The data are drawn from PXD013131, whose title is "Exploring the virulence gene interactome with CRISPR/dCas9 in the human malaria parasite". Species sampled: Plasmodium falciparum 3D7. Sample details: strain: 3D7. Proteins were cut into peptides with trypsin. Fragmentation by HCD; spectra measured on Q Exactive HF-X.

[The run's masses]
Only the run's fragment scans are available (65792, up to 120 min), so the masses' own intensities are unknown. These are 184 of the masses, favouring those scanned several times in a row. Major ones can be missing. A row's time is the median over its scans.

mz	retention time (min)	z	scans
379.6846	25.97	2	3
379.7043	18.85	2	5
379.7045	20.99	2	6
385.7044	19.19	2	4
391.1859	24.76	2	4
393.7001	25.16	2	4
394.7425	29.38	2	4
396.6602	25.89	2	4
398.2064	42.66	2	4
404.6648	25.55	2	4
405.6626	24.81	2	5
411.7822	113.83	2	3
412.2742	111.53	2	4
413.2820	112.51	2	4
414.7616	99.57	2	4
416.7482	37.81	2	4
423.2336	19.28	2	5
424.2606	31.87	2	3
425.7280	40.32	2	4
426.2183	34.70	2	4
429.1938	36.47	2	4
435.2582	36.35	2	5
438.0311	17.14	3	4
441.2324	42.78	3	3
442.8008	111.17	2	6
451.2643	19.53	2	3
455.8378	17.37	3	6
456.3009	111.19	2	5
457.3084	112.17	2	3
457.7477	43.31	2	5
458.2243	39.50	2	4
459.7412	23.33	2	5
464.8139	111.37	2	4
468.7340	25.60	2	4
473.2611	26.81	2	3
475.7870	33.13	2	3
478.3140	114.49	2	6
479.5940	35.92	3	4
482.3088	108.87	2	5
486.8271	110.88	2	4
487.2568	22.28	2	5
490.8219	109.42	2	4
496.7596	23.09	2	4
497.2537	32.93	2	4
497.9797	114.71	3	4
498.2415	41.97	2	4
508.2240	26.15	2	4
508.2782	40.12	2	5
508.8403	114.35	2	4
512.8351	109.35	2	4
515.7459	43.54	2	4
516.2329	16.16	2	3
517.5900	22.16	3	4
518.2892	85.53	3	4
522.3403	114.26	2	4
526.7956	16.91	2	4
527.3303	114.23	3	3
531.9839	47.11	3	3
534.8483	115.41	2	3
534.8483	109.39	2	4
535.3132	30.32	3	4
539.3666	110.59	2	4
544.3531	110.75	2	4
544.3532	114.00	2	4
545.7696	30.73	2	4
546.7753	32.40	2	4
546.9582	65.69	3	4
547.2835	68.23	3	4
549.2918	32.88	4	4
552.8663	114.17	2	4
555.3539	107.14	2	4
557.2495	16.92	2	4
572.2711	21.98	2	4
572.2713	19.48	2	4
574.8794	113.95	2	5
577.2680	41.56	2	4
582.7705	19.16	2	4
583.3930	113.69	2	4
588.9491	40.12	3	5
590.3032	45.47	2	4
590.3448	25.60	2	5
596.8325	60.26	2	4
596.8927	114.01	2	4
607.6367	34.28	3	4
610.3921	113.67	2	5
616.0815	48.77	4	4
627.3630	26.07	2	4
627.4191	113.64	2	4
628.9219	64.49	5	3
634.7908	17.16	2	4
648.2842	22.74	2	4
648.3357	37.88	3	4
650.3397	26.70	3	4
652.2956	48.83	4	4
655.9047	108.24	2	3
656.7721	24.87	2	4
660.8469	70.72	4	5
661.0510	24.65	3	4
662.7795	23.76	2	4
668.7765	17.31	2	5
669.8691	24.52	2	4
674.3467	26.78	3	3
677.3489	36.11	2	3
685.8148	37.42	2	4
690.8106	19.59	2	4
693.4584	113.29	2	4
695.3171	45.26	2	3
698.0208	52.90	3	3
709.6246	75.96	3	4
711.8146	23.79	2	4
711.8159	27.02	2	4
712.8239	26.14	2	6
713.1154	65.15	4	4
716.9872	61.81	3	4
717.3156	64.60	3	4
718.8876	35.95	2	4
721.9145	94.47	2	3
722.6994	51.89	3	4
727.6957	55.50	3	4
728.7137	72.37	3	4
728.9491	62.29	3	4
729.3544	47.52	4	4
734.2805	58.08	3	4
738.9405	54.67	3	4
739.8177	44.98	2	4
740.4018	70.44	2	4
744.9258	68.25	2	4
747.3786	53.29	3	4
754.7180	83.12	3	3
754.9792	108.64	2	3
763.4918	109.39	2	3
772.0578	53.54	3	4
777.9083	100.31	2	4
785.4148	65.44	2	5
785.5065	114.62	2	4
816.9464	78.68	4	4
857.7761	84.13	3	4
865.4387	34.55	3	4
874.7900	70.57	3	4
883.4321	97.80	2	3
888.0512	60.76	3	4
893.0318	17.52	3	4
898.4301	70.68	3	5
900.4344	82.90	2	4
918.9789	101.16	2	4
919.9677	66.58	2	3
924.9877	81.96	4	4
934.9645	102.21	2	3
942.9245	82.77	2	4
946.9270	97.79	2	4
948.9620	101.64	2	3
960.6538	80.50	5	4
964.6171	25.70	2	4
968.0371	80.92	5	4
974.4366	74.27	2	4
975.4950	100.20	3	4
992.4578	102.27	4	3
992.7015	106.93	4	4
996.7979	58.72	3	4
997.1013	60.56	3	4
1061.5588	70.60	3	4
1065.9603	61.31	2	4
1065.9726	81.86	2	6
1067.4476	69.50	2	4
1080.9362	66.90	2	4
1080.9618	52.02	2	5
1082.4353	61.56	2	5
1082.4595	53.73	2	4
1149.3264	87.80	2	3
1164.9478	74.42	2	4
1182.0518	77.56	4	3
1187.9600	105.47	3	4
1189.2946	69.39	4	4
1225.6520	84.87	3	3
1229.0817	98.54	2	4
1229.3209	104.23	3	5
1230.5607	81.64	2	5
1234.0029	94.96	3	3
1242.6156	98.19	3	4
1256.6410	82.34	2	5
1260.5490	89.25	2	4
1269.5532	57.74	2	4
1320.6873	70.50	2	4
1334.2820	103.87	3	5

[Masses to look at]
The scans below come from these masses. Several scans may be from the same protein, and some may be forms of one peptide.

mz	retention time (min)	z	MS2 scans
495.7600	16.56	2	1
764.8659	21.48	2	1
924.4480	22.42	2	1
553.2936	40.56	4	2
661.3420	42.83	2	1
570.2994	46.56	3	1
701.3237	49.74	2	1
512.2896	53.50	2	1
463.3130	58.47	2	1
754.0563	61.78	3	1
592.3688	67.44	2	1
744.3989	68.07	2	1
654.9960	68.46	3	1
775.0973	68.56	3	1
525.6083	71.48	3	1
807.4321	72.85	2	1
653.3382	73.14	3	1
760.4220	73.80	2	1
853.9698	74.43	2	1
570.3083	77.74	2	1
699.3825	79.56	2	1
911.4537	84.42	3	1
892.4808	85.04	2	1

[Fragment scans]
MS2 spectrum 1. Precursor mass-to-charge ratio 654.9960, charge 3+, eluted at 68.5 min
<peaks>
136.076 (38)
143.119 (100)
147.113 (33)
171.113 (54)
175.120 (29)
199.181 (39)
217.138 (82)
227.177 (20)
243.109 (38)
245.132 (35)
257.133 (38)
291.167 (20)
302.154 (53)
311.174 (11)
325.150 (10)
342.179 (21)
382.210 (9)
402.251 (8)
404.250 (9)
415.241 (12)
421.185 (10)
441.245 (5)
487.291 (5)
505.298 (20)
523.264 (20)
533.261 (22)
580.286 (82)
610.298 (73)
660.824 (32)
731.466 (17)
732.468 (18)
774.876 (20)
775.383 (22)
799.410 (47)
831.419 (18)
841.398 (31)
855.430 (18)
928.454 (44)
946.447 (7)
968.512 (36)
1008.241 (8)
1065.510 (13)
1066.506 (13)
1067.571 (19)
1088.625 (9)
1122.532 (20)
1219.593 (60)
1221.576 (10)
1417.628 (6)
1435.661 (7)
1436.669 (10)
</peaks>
Annotation:
175.120: y1 +R
402.251: y3 +NL
799.410: y6 +SFY
928.454: y7 +E
1065.510: y8 +H
533.261: y8(2+)
1122.532: y9 +G
1219.593: y10 +P
610.298: y10(2+)
660.824: y11(2+) +T
1435.661: y12 +D
774.876: y13(2+) +I
831.419: y14(2+) +I
171.113: b2 +GI
302.154: b3 +M
415.241: b4 +I
143.119: a2
199.181: internal-II-28
217.138: internal-IM-28
227.177: internal-II
245.132: internal-IM
421.185: internal-PGHE
136.076: Imm-Y
775.383: y13(2+) isotope
1066.506: y8 isotope
1436.669: y12 isotope
ID: GIMIIDTPGHESFYNLR
Confidence: 0.99
Competing matches: -

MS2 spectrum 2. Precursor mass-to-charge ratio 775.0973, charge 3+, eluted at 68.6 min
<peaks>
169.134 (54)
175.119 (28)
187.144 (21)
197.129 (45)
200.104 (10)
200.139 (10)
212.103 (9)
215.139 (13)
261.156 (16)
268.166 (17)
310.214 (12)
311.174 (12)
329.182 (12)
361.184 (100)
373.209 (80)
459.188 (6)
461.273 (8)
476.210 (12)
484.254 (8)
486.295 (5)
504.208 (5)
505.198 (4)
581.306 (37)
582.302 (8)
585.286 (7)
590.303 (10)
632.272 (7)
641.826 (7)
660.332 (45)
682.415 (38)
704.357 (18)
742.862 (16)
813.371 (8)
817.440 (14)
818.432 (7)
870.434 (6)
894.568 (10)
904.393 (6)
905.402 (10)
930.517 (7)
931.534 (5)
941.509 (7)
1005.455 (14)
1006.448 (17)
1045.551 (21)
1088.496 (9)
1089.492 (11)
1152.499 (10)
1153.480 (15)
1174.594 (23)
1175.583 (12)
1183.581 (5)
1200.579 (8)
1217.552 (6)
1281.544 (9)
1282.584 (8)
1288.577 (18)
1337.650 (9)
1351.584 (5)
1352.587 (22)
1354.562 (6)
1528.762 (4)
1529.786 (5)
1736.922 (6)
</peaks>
Annotation:
373.209: y3 +PEK
486.295: y4 +I
682.415: y6 +PV
894.568: y8 +VL
941.509: y16(2+)
215.139: b2 +IT
329.182: b3 +N
1183.581: b10
641.826: b11(2+) +V
197.129: b2-18
311.174: b3-18
187.144: a2
310.214: internal-VLP
ID: ITNINNNRENVFVLPVIPEK
Confidence: 0.99
Competing matches: -
Probable second peptide in the scan: NPYEDLLNESINK [z=2] - b2 212.103, y2 261.156, y4 461.273, b4 504.208, y6 704.357, y7 817.440, y9 1045.551, b9 1088.496, y10 1174.594, y11 1337.650

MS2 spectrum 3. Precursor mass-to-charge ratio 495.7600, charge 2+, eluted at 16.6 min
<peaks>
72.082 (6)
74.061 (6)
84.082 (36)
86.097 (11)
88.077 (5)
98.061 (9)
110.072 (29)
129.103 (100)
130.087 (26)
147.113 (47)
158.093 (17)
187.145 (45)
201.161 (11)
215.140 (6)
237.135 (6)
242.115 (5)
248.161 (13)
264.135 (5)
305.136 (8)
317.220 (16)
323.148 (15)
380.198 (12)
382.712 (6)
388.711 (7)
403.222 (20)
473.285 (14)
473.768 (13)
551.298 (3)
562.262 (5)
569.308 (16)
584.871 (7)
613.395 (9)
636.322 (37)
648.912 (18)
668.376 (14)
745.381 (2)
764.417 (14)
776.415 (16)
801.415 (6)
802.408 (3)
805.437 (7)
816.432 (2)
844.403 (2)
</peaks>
Annotation:
147.113: y1 +K
317.220: y3 +GL
569.308: y5 +HD
668.376: y6 +V
805.437: y7 +H
403.222: y7(2+)
323.148: b3 +NAH
844.403: b8
129.103: y1-18
130.087: y1-17
551.298: y5-18
305.136: b3-18
158.093: a2
72.082: Imm-V
84.082: Imm-K-17
86.097: Imm-L/I
110.072: Imm-H
ID: NAHVHDGLK
Confidence: 0.99
Competing matches: -

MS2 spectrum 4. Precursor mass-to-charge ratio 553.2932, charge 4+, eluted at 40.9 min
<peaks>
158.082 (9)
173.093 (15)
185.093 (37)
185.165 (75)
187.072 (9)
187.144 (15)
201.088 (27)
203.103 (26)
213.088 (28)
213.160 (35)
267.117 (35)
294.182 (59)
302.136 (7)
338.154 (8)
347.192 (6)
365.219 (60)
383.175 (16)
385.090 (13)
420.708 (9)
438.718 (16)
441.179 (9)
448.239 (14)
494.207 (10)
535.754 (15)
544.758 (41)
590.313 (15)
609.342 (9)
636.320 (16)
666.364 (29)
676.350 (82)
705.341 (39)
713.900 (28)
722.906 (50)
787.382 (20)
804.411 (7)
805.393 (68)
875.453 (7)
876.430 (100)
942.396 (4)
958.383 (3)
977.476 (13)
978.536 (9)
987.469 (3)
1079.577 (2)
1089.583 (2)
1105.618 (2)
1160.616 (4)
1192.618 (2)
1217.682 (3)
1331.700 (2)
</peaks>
Annotation: -
ID: unidentified

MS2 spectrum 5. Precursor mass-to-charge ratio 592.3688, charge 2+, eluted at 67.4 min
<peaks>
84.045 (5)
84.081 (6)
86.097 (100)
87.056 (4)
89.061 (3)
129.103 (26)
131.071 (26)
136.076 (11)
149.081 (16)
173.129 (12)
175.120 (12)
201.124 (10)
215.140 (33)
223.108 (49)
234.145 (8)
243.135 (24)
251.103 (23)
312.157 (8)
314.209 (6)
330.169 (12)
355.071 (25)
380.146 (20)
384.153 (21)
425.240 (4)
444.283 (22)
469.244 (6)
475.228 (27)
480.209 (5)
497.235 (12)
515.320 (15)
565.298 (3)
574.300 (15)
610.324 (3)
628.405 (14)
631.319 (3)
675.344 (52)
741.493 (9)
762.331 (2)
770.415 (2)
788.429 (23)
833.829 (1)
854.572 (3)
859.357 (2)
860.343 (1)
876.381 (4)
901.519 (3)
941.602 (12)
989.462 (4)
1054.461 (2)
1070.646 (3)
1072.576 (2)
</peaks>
Annotation:
234.145: y2 +SK
444.283: y4 +PI
515.320: y5 +A
628.405: y6 +I
741.493: y7 +L
854.572: y8 +L
941.602: y9 +S
1070.646: y10 +E
243.135: b2 +IE
330.169: b3 +S
129.103: y1-18
312.157: b3-18
425.240: b4-18
215.140: a2
314.209: internal-SLL
84.045: Imm-E-18
84.081: Imm-K-17
86.097: Imm-L/I
ID: IESLLIAPISK
Confidence: 0.99
Competing matches: -
Probable second peptide in the scan: SYELPDGNIITVGNER [z=3] - y1 175.120, b2 251.103, b3 380.146, y4 475.228, y6 675.344, b7 762.331, y7 788.429, b8 876.381, b9 989.462, y10 1072.576

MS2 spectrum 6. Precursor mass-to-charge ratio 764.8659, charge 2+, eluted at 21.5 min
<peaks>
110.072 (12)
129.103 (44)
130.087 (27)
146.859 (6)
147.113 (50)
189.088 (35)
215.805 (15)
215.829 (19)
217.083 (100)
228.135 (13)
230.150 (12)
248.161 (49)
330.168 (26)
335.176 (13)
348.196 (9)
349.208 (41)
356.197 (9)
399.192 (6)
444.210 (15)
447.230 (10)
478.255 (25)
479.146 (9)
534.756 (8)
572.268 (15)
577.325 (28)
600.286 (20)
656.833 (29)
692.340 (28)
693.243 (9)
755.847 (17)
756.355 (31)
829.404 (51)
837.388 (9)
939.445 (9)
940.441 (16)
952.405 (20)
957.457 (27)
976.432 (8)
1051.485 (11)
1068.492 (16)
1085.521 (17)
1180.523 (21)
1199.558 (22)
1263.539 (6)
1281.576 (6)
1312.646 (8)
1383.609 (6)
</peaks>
Annotation:
147.113: y1 +K
248.161: y2 +T
349.208: y3 +T
478.255: y4 +E
577.325: y5 +V
692.340: y6 +D
829.404: y7 +H
957.457: y8 +Q
1085.521: y9 +Q
1199.558: y10 +N
600.286: y10(2+)
1312.646: y11 +L
656.833: y11(2+)
217.083: b2 +SE
330.168: b3 +L
444.210: b4 +N
572.268: b5 +Q
837.388: b7 +QH
952.405: b8 +D
1051.485: b9 +V
1180.523: b10 +E
1281.576: b11 +T
129.103: y1-18
130.087: y1-17
230.150: y2-18
939.445: y8-18
940.441: y8-17
1068.492: y9-17
534.756: y9-17(2+)
189.088: a2
756.355: parent-17(2+)
228.135: internal-LN
110.072: Imm-H
ID: SELNQQHDVETTK
Confidence: 0.99
Competing matches: -

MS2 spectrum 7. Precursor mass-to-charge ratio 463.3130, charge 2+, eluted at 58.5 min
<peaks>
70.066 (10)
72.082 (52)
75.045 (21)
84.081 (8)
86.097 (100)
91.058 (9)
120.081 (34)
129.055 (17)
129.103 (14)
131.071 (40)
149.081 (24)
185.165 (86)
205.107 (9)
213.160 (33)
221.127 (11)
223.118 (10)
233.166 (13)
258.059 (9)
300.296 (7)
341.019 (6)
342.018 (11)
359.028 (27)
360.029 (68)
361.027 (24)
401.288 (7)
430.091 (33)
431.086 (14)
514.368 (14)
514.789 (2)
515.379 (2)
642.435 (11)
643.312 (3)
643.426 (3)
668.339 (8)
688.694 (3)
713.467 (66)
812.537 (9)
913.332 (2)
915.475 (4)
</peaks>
Annotation:
401.288: y3 +LIR
514.368: y4 +L
642.435: y5 +Q
713.467: y6 +A
812.537: y7 +V
213.160: b2 +LV
185.165: a2
72.082: Imm-V
86.097: Imm-L/I
ID: LVAQLLIR
Confidence: 0.99
Competing matches: -

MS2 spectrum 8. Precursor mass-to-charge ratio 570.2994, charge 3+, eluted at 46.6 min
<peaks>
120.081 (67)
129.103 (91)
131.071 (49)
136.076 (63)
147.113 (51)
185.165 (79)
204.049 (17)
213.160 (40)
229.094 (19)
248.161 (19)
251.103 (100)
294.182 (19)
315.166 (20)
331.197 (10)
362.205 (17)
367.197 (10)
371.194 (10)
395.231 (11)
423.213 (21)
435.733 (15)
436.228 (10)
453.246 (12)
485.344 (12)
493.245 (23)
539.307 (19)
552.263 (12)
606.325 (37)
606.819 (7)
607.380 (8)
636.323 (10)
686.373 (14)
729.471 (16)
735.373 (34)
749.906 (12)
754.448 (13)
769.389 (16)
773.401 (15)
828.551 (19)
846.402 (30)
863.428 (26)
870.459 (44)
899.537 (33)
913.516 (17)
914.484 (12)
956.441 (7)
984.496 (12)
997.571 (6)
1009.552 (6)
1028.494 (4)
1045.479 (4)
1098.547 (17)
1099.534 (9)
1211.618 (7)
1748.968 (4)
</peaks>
Annotation:
539.307: y4
686.373: y5 +F
773.401: y6 +S
870.459: y7 +P
435.733: y7(2+)
984.496: y8 +N
1098.547: y9 +N
1211.618: y10 +I
606.325: y10(2+)
120.081: Imm-F
ID: IGNNVINNPSFHINR
Confidence: 0.99
Competing matches: -
Probable second peptide in the scan: DYQELMNTK [z=2] - y1 147.113, y2 248.161, y3 362.205, y4 493.245, y6 735.373, y7 863.428

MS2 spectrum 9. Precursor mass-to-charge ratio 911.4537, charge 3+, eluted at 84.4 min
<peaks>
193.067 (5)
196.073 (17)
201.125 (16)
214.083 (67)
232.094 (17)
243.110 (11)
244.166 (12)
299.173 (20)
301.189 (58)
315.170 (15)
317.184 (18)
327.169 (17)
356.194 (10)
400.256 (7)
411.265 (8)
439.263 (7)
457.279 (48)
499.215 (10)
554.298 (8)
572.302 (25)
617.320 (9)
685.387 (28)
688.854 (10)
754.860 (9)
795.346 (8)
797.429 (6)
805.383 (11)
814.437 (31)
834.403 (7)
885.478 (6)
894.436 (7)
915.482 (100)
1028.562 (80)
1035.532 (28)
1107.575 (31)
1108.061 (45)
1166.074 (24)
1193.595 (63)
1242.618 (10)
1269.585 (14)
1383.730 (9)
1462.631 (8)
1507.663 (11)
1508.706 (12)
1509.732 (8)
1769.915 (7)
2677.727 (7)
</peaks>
Annotation:
244.166: y2 +PK
301.189: y3 +G
400.256: y4 +V
457.279: y5 +G
572.302: y6 +D
685.387: y7 +I
814.437: y8 +E
915.482: y9 +T
1028.562: y10 +L
1383.730: y13 +NQL
885.478: y16(2+) +RVM
1035.532: y20(2+)
1107.575: y22(2+) +GS
1193.595: y24(2+) +GD
232.094: b3 +GSS
795.346: b17(2+)
554.298: y6-18
214.083: b3-18
327.169: b4-18
499.215: b6-18
201.125: internal-SL
243.110: internal-NQ
356.194: internal-NQL
ID: GSSLGDGSGAGDRVMNQLLTEIDGVGPK as its M+2 isotope
Confidence: 0.99
Competing matches: -

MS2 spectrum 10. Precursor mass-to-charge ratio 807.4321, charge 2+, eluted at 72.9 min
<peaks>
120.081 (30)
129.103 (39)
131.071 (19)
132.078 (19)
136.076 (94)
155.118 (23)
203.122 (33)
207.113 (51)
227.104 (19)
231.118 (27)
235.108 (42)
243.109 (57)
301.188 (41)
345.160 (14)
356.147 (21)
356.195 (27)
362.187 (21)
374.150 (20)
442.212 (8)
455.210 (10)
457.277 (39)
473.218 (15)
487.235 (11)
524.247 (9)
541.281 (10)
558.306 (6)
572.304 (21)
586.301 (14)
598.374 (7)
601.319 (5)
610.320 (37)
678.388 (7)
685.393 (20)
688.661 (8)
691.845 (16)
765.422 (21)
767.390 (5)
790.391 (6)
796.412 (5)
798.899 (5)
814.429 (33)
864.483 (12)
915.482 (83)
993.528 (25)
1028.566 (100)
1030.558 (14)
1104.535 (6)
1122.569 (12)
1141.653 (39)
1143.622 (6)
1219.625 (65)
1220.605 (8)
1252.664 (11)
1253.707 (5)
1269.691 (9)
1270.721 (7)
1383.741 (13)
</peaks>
Annotation:
301.188: y3 +GPK
457.277: y5 +GV
572.304: y6 +D
685.393: y7 +I
814.429: y8 +E
915.482: y9 +T
1028.566: y10 +L
1141.653: y11 +L
1269.691: y12 +Q
1383.741: y13 +N
231.118: b2 +VM
345.160: b3 +N
473.218: b4 +Q
586.301: b5 +L
129.103: y1-18
796.412: y8-18
1252.664: y12-17
455.210: b4-18
203.122: a2
558.306: a5
356.195: internal-NQL
374.150: internal-MNQ
487.235: internal-MNQL
ID: VMNQLLTEIDGVGPK
Confidence: 0.99
Competing matches: -

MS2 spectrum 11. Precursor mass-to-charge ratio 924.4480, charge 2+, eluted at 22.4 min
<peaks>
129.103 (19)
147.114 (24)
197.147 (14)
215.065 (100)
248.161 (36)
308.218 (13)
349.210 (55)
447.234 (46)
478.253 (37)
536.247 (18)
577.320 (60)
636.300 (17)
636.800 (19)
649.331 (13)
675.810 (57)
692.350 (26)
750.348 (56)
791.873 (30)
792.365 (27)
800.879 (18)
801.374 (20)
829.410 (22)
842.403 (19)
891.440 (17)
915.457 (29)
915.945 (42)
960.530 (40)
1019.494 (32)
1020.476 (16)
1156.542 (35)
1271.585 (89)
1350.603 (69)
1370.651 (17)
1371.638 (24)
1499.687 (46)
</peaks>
Against scan 6, the neutral mass is about 319.16 Da heavier. The peaks in common include scan 6's y1, y2, y3, y4, y5, y6 and y7. Shifted by that mass: that scan's b2 to 536.247 (b4 here), b3 to 649.331 (b5 here), b5 to 891.440 (b7 here), b7 to 1156.542 (b9 here), b8 to 1271.585 (b10 here).
Annotation:
147.114: y1 +K
248.161: y2 +T
349.210: y3 +T
478.253: y4 +E
577.320: y5 +V
692.350: y6 +D
829.410: y7 +H
536.247: b4
649.331: b5 +L
891.440: b7 +NQ
1019.494: b8 +Q
1156.542: b9 +H
1271.585: b10 +D
636.300: b10(2+)
1370.651: b11 +V
1499.687: b12 +E
750.348: b12(2+)
800.879: b13(2+) +T
129.103: y1-18
791.873: b13-18(2+)
792.365: b13-17(2+)
842.403: b14-18(2+)
915.457: parent-18(2+)
915.945: parent-17(2+)
636.800: b10(2+) isotope
801.374: b13(2+) isotope
ID: YRSELNQQHDVETTK
Confidence: 0.99
Competing matches: -

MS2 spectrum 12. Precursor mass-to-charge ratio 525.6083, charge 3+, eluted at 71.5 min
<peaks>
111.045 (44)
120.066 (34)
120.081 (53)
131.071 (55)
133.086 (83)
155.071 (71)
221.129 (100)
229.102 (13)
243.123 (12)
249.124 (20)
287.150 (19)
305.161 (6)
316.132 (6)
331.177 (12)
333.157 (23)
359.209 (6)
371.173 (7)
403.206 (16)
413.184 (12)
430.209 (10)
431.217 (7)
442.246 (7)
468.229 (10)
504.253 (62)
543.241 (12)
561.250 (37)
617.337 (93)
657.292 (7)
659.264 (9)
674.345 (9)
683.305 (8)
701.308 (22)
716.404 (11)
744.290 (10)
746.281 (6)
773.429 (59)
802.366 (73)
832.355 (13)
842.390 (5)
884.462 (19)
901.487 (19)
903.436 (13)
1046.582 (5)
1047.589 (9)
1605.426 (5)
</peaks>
Annotation:
403.206: y3 +NNR
504.253: y4 +T
617.337: y5 +L
716.404: y6 +V
773.429: y7 +G
901.487: y8 +Q
333.157: b3 +QGF
430.209: b4 +P
561.250: b5 +M
884.462: y8-17
442.246: y8-18(2+)
316.132: b3-17
413.184: b4-17
543.241: b5-18
842.390: b8-17
305.161: a3
229.102: internal-PM
120.081: Imm-F
ID: QGFPMIQGVLTNNR
Confidence: 0.99
Competing matches: -

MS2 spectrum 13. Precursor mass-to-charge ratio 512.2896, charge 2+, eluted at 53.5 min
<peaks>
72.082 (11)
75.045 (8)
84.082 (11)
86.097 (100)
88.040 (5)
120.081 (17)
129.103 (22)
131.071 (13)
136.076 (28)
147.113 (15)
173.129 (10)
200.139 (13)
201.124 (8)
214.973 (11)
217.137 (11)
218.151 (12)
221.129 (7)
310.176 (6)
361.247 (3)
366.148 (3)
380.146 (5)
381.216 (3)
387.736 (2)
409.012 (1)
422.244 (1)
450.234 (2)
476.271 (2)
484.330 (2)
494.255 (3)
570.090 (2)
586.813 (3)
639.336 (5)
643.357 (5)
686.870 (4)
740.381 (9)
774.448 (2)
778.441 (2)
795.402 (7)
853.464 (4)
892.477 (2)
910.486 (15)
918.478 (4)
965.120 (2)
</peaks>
Annotation:
147.113: y1 +K
361.247: y3 +IT
476.271: y4 +D
639.336: y5 +Y
740.381: y6 +T
853.464: y7 +L
910.486: y8 +G
129.103: y1-18
892.477: y8-18
380.146: internal-TYD
84.082: Imm-K-17
86.097: Imm-L/I
88.040: Imm-D
136.076: Imm-Y
ID: IGLTYDITK
Confidence: 0.99
Competing matches: -

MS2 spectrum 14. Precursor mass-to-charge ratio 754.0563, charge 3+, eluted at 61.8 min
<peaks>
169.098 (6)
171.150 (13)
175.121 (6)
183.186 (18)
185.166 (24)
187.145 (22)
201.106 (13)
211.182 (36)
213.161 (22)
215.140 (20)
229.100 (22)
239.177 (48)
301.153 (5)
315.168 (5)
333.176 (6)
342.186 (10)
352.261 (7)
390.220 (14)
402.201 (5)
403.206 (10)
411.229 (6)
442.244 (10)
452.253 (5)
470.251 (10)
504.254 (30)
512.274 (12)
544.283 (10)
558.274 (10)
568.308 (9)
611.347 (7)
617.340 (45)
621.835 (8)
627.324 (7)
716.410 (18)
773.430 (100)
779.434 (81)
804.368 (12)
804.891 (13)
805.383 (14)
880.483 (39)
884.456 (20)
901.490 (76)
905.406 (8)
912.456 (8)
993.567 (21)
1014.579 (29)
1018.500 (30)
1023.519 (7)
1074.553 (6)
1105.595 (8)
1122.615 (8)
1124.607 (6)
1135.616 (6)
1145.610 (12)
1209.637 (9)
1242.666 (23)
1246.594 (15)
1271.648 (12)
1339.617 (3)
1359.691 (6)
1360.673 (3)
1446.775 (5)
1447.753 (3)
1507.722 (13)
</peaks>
Compared with scan 12, the neutral mass is about 685.34 Da heavier. The peaks in common include that scan's y3, y4, y5, y6, y7 and y8. Shifted by that mass: that scan's b3 to 1018.500 (b10 here), b5 to 1246.594 (b12 here).
Annotation:
175.121: y1 +R
403.206: y3 +NN
504.254: y4 +T
617.340: y5 +L
716.410: y6 +V
773.430: y7 +G
901.490: y8 +Q
1014.579: y9 +I
1145.610: y10 +M
1242.666: y11 +P
621.835: y11(2+)
1446.775: y13 +GF
1023.519: y19(2+)
215.140: b2 +IT
1018.500: b10
558.274: b11(2+) +P
1246.594: b12 +M
1359.691: b13 +I
884.456: y8-17
442.244: y8-18(2+)
187.145: a2
185.166: internal-VL-28
201.106: internal-PM-28
213.161: internal-VL
229.100: internal-PM
342.186: internal-PMI
ID: ITGGNDKQGFPMIQGVLTNNR
Confidence: 0.99
Competing matches: -

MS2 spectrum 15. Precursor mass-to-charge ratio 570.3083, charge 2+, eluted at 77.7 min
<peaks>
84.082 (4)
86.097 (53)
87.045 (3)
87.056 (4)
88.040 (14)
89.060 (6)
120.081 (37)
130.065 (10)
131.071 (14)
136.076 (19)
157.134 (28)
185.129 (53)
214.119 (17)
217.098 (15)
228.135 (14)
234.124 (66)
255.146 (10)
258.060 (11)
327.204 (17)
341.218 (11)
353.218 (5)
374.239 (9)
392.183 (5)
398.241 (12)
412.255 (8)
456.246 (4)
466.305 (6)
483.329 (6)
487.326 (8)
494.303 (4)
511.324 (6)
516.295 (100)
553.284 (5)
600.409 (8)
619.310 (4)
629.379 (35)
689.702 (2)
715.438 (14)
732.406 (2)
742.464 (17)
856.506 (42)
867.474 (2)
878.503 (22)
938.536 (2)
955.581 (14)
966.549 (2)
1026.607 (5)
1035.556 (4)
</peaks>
Annotation:
374.239: y3 +NIK
487.326: y4 +L
600.409: y5 +I
715.438: y6 +D
878.503: y7 +Y
87.056: a1
234.124: a2
341.218: internal-ILN
392.183: internal-YDI
456.246: internal-DILN
84.082: Imm-K-17
86.097: Imm-L/I
88.040: Imm-D
120.081: Imm-F
136.076: Imm-Y
ID: NFYDILNIK
Confidence: 0.99
Competing matches: -
Probable second peptide in the scan: LAVNLIPFPR [z=2] - b2 185.129, b4 398.241, b5 511.324, y4 516.295, y5 629.379, y6 742.464, y7 856.506, y8 955.581, y9 1026.607

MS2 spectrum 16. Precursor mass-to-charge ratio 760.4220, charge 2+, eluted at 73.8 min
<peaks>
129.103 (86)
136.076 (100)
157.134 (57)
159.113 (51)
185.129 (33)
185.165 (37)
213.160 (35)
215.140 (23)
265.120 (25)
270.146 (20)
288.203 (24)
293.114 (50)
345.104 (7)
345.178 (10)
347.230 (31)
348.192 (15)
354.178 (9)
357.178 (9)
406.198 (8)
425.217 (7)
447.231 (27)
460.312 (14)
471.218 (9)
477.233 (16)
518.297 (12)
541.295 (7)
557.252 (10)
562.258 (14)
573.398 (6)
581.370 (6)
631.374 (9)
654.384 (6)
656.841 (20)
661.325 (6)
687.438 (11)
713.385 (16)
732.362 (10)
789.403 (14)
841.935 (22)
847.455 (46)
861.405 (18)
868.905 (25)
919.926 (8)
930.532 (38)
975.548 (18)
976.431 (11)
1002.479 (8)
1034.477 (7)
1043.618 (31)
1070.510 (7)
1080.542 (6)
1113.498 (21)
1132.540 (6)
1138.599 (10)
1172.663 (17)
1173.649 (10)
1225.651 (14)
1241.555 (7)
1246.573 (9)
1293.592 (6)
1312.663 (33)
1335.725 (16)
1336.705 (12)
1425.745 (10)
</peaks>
Annotation:
347.230: y3 +SLK
460.312: y4 +I
573.398: y5 +L
687.438: y6 +N
930.532: y8 +NE
1043.618: y9 +I
1172.663: y10 +E
1335.725: y11 +Y
185.129: b2 +AI
348.192: b3 +Y
477.233: b4 +E
129.103: y1-18
157.134: a2
357.178: internal-EIN
406.198: internal-IYE
471.218: internal-INEN
136.076: Imm-Y
ID: AIYEINENLISLK
Confidence: 0.99
Competing matches: -

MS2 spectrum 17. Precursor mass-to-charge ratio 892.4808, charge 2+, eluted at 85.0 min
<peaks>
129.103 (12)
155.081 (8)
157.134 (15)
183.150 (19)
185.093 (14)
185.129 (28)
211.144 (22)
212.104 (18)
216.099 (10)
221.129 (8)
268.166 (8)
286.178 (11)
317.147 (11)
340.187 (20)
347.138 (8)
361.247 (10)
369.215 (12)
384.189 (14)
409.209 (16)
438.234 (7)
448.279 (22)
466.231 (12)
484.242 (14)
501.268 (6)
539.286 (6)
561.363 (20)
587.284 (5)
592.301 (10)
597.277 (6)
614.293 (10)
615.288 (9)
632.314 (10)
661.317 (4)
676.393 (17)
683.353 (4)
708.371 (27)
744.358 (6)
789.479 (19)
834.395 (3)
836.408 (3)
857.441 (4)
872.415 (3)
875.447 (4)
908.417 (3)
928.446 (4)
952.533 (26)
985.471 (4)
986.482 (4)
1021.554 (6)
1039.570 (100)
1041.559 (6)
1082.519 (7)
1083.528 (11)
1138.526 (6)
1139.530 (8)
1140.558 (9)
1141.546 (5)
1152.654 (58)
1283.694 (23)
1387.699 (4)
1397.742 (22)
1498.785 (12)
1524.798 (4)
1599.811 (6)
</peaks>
Annotation:
361.247: y3 +TLK
448.279: y4 +S
561.363: y5 +L
676.393: y6 +D
789.479: y7 +I
952.533: y8 +Y
1039.570: y9 +S
1152.654: y10 +I
1283.694: y11 +M
1397.742: y12 +N
1498.785: y13 +T
185.129: b2 +LA
286.178: b3 +T
501.268: b5 +TN
632.314: b6 +M
129.103: y1-18
1021.554: y9-18
268.166: b3-18
369.215: b4-18
484.242: b5-17
614.293: b6-18
615.288: b6-17
157.134: a2
216.099: internal-TN
317.147: internal-TTN
347.138: internal-TNM
ID: LATTNMISYIDLSTLK
Confidence: 0.99
Competing matches: -

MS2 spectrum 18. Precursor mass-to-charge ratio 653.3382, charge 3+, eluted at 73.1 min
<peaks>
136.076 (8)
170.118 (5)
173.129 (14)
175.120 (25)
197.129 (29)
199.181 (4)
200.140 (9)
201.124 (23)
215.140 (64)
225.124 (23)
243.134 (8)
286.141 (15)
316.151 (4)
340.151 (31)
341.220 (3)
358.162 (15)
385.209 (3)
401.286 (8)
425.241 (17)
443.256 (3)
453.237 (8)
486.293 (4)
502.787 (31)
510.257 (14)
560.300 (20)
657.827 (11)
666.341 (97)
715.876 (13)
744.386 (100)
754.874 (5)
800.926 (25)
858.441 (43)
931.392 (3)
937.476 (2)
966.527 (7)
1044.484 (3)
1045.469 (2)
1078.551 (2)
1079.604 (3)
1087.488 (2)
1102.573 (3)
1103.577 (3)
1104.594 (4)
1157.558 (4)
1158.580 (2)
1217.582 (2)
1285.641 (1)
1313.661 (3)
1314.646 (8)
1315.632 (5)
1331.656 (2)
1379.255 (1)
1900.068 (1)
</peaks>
Annotation:
175.120: y1 +R
401.286: y3 +IL
502.787: y8(2+)
560.300: y9(2+) +D
666.341: y11(2+) +PD
715.876: y12(2+) +V
744.386: y13(2+) +G
800.926: y14(2+) +I
858.441: y15(2+) +D
243.134: b2 +EI
358.162: b3 +D
1102.573: y9-17
1217.582: y10-17
1313.661: y11-18
1314.646: y11-17
657.827: y11-17(2+)
225.124: b2-18
340.151: b3-18
453.237: b4-18
510.257: b5-18
215.140: a2
197.129: internal-VP
286.141: internal-DIG
385.209: internal-DIGV
1103.577: y9-17 isotope
ID: EIDIGVPDDNGRFEILR
Confidence: 0.99
Competing matches: -

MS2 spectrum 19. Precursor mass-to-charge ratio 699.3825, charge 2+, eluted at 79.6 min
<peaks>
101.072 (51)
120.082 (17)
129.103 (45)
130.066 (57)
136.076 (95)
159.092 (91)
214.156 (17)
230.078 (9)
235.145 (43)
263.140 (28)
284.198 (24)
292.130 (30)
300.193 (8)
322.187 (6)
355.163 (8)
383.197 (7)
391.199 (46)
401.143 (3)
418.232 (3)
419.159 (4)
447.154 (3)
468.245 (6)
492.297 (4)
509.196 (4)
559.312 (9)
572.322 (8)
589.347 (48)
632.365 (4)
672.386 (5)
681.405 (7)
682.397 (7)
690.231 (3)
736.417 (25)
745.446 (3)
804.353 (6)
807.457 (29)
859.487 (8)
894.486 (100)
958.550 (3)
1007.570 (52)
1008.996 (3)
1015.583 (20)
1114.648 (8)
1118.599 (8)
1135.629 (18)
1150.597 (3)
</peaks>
Annotation:
322.187: y2 +FR
492.297: y4 +GI
589.347: y5 +P
736.417: y6 +F
807.457: y7 +A
894.486: y8 +S
1007.570: y9 +I
1135.629: y10 +Q
263.140: b2 +VY
391.199: b3 +Q
572.322: y5-17
1118.599: y10-17
559.312: y10-18(2+)
235.145: a2
292.130: internal-YQ
101.072: Imm-Q
120.082: Imm-F
136.076: Imm-Y
ID: VYQISAFPGIFR
Confidence: 0.99
Competing matches: -

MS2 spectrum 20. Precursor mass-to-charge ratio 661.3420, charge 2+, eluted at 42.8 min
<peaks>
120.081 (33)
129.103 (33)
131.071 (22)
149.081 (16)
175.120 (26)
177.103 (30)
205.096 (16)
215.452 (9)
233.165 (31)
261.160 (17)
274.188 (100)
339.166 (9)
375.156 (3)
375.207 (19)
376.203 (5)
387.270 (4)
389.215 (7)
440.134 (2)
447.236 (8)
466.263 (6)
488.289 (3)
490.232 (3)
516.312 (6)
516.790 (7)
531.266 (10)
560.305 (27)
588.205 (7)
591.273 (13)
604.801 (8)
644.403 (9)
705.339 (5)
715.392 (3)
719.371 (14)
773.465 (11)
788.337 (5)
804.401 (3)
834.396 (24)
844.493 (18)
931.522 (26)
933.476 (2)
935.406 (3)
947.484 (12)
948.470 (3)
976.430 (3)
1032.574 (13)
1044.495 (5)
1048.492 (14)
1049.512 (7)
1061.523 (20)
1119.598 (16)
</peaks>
Annotation:
175.120: y1 +R
274.188: y2 +V
389.215: y3 +D
591.273: y5 +SD
719.371: y6 +K
834.396: y7 +D
947.484: y8 +L
1061.523: y9 +N
531.266: y9(2+)
604.801: y10(2+) +F
261.160: b2 +LF
375.207: b3 +N
488.289: b4 +L
933.476: b8
1048.492: b9 +D
1044.495: y9-17
233.165: a2
490.232: internal-FNLD
120.081: Imm-F
ID: LFNLDKSDDVR
Confidence: 0.99
Competing matches: -

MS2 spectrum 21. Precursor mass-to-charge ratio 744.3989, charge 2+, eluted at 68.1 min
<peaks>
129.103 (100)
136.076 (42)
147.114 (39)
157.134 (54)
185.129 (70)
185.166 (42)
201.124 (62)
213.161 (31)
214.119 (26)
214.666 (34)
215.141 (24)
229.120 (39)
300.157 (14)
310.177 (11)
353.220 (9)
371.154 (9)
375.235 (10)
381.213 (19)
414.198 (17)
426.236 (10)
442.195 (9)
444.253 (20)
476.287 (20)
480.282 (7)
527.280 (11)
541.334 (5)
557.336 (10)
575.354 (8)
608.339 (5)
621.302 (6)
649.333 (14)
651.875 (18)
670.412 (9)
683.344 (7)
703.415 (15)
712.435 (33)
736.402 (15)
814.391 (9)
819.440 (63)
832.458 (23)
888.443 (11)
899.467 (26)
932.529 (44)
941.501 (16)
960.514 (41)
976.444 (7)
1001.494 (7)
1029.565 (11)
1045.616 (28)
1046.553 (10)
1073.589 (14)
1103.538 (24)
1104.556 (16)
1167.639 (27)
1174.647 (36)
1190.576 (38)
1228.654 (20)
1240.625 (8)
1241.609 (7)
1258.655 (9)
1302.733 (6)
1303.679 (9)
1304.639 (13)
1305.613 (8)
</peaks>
Annotation:
147.114: y1 +K
310.177: y2 +Y
381.213: y3 +A
480.282: y4 +V
608.339: y5 +Q
736.402: y6 +Q
899.467: y7 +Y
1103.538: y9 +GF
1190.576: y10 +S
1303.679: y11 +L
185.129: b2 +AL
129.103: y1-18
157.134: a2
136.076: Imm-Y
ID: ALLSGFYQQVAYK
Confidence: 0.99
Competing matches: -

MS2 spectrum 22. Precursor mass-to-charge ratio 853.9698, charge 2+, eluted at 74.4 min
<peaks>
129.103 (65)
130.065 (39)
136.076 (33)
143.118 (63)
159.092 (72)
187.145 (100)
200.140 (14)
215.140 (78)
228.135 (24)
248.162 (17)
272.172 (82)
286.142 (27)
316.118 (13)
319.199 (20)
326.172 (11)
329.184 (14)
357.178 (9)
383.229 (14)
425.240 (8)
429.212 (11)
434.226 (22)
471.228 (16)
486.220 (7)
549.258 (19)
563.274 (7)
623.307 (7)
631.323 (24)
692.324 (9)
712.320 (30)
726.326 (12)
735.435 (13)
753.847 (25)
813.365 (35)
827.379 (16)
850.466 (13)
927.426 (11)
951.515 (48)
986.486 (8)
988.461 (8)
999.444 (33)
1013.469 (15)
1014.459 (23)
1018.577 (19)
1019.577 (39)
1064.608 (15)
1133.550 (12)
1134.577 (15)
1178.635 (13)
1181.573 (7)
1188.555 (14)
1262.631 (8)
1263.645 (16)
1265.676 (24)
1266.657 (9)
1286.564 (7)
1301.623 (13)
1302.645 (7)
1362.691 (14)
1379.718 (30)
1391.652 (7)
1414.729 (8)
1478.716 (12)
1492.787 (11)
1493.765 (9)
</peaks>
Annotation:
735.435: y6
850.466: y7 +D
951.515: y8 +T
1064.608: y9 +I
1178.635: y10 +N
1265.676: y11 +S
1379.718: y12 +N
1492.787: y13 +I
215.140: b2 +TI
129.103: y1-18
1362.691: y12-17
425.240: b4-17
187.145: a2
329.184: internal-NIT
429.212: internal-INSN
ID: TIINSNITDTNFLIK
Confidence: 0.99
Competing matches: -

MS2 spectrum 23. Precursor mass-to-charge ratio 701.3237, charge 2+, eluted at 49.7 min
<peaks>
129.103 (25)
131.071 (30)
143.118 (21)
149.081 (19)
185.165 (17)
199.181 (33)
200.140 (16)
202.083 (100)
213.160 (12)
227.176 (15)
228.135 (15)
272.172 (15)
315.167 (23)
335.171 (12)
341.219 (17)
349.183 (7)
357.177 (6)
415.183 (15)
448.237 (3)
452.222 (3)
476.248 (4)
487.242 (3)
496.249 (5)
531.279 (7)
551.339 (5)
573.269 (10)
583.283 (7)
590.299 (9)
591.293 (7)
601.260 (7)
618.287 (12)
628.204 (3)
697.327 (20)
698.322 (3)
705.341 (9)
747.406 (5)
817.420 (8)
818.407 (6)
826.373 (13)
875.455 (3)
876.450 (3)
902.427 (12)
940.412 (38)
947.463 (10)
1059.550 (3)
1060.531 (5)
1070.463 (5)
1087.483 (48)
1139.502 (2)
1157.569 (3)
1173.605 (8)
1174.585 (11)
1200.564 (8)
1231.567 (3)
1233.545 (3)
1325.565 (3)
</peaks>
Annotation:
349.183: y3 +SSR
496.249: y4 +F
583.283: y5 +S
697.327: y6 +N
826.373: y7 +E
940.412: y8 +N
1087.483: y9 +F
1200.564: y10 +I
202.083: b2 +SN
315.167: b3 +I
1070.463: y9-17
ID: SNIFNENSFSSR
Confidence: 0.99
Competing matches: -
Probable second peptide in the scan: IINLENINTNNK [z=2] - b2 227.176, b3 341.219, y4 476.248, y7 817.420, y9 1059.550

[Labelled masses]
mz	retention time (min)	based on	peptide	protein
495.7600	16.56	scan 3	NAHVHDGLK	RPS12
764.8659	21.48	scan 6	SELNQQHDVETTK	40S ribosomal protein S6 (Q8IDR9)
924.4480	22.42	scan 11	YRSELNQQHDVETTK	40S ribosomal protein S6 (Q8IDR9)
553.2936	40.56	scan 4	no label	-
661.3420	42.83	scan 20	LFNLDKSDDVR	40S ribosomal protein S6 (Q8IDR9)
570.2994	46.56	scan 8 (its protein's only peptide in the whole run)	IGNNVINNPSFHINR	U3 small nucleolar ribonucleoprotein protein IMP3, putative (A0A144A2N8) (rests on one peptide)
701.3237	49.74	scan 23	SNIFNENSFSSR	DnaJ protein, putative (C0H5E9)
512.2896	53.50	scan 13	IGLTYDITK	Uncharacterized protein (A0A143ZVW7)
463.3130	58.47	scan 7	LVAQLLIR	Uncharacterized protein (Q8IBB4)
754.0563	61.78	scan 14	ITGGNDKQGFPMIQGVLTNNR	40S ribosomal protein S6 (Q8IDR9)
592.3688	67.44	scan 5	IESLLIAPISK	RNA helicase (Q8I2X7)
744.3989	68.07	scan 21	ALLSGFYQQVAYK	RNA helicase (Q8I2X7)
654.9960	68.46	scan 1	GIMIIDTPGHESFYNLR	Eukaryotic translation initiation factor 5B (C6KSR8)
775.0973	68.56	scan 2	ITNINNNRENVFVLPVIPEK	dyn
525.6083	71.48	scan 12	QGFPMIQGVLTNNR	40S ribosomal protein S6 (Q8IDR9)
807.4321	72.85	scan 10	VMNQLLTEIDGVGPK	Cell division cycle protein 48 homologue, putative (C6KT34)
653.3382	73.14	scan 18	EIDIGVPDDNGRFEILR	Cell division cycle protein 48 homologue, putative (C6KT34)
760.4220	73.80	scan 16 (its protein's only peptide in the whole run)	AIYEINENLISLK	Autophagy-related protein 23, putative (Q8II97) (rests on one peptide)
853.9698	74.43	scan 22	TIINSNITDTNFLIK	Uncharacterized protein (Q8IJR2)
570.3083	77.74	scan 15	NFYDILNIK	DnaJ protein, putative (C0H5E9)
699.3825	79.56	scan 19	VYQISAFPGIFR	Uncharacterized protein (Q8IBB4)
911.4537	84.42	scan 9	GSSLGDGSGAGDRVMNQLLTEIDGVGPK as its M+2 isotope	Cell division cycle protein 48 homologue, putative (C6KT34)
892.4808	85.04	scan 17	LATTNMISYIDLSTLK	Translation elongation factor P/YeiP central domain-containing protein (Q8I318)

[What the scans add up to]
- Scans 5 and 21: 2 peptides of RNA helicase (PF3D7_0917600, Q8I2X7). These scans cover residues 479-489 and 723-735 of its 820 residues.
- Scans 6, 11, 12, 14 and 20: 5 peptides of 40S ribosomal protein S6 (PF3D7_1342000, Q8IDR9). These scans cover residues 52-72, 144-154 and 215-229 of its 306 residues.
- Scans 7 and 19: 2 peptides of Uncharacterized protein (PF3D7_0828300, Q8IBB4). These scans cover residues 408-415 and 461-472 of its 552 residues.
- Scans 9, 10 and 18: 3 peptides of Cell division cycle protein 48 homologue, putative (PF3D7_0619400, C6KT34). These scans cover residues 369-385 and 590-617 of its 828 residues.
- Scans 15 and 23: 2 peptides of DnaJ protein, putative (PF3D7_1330300, C0H5E9). These scans cover residues 43-51 and 165-176 of its 331 residues.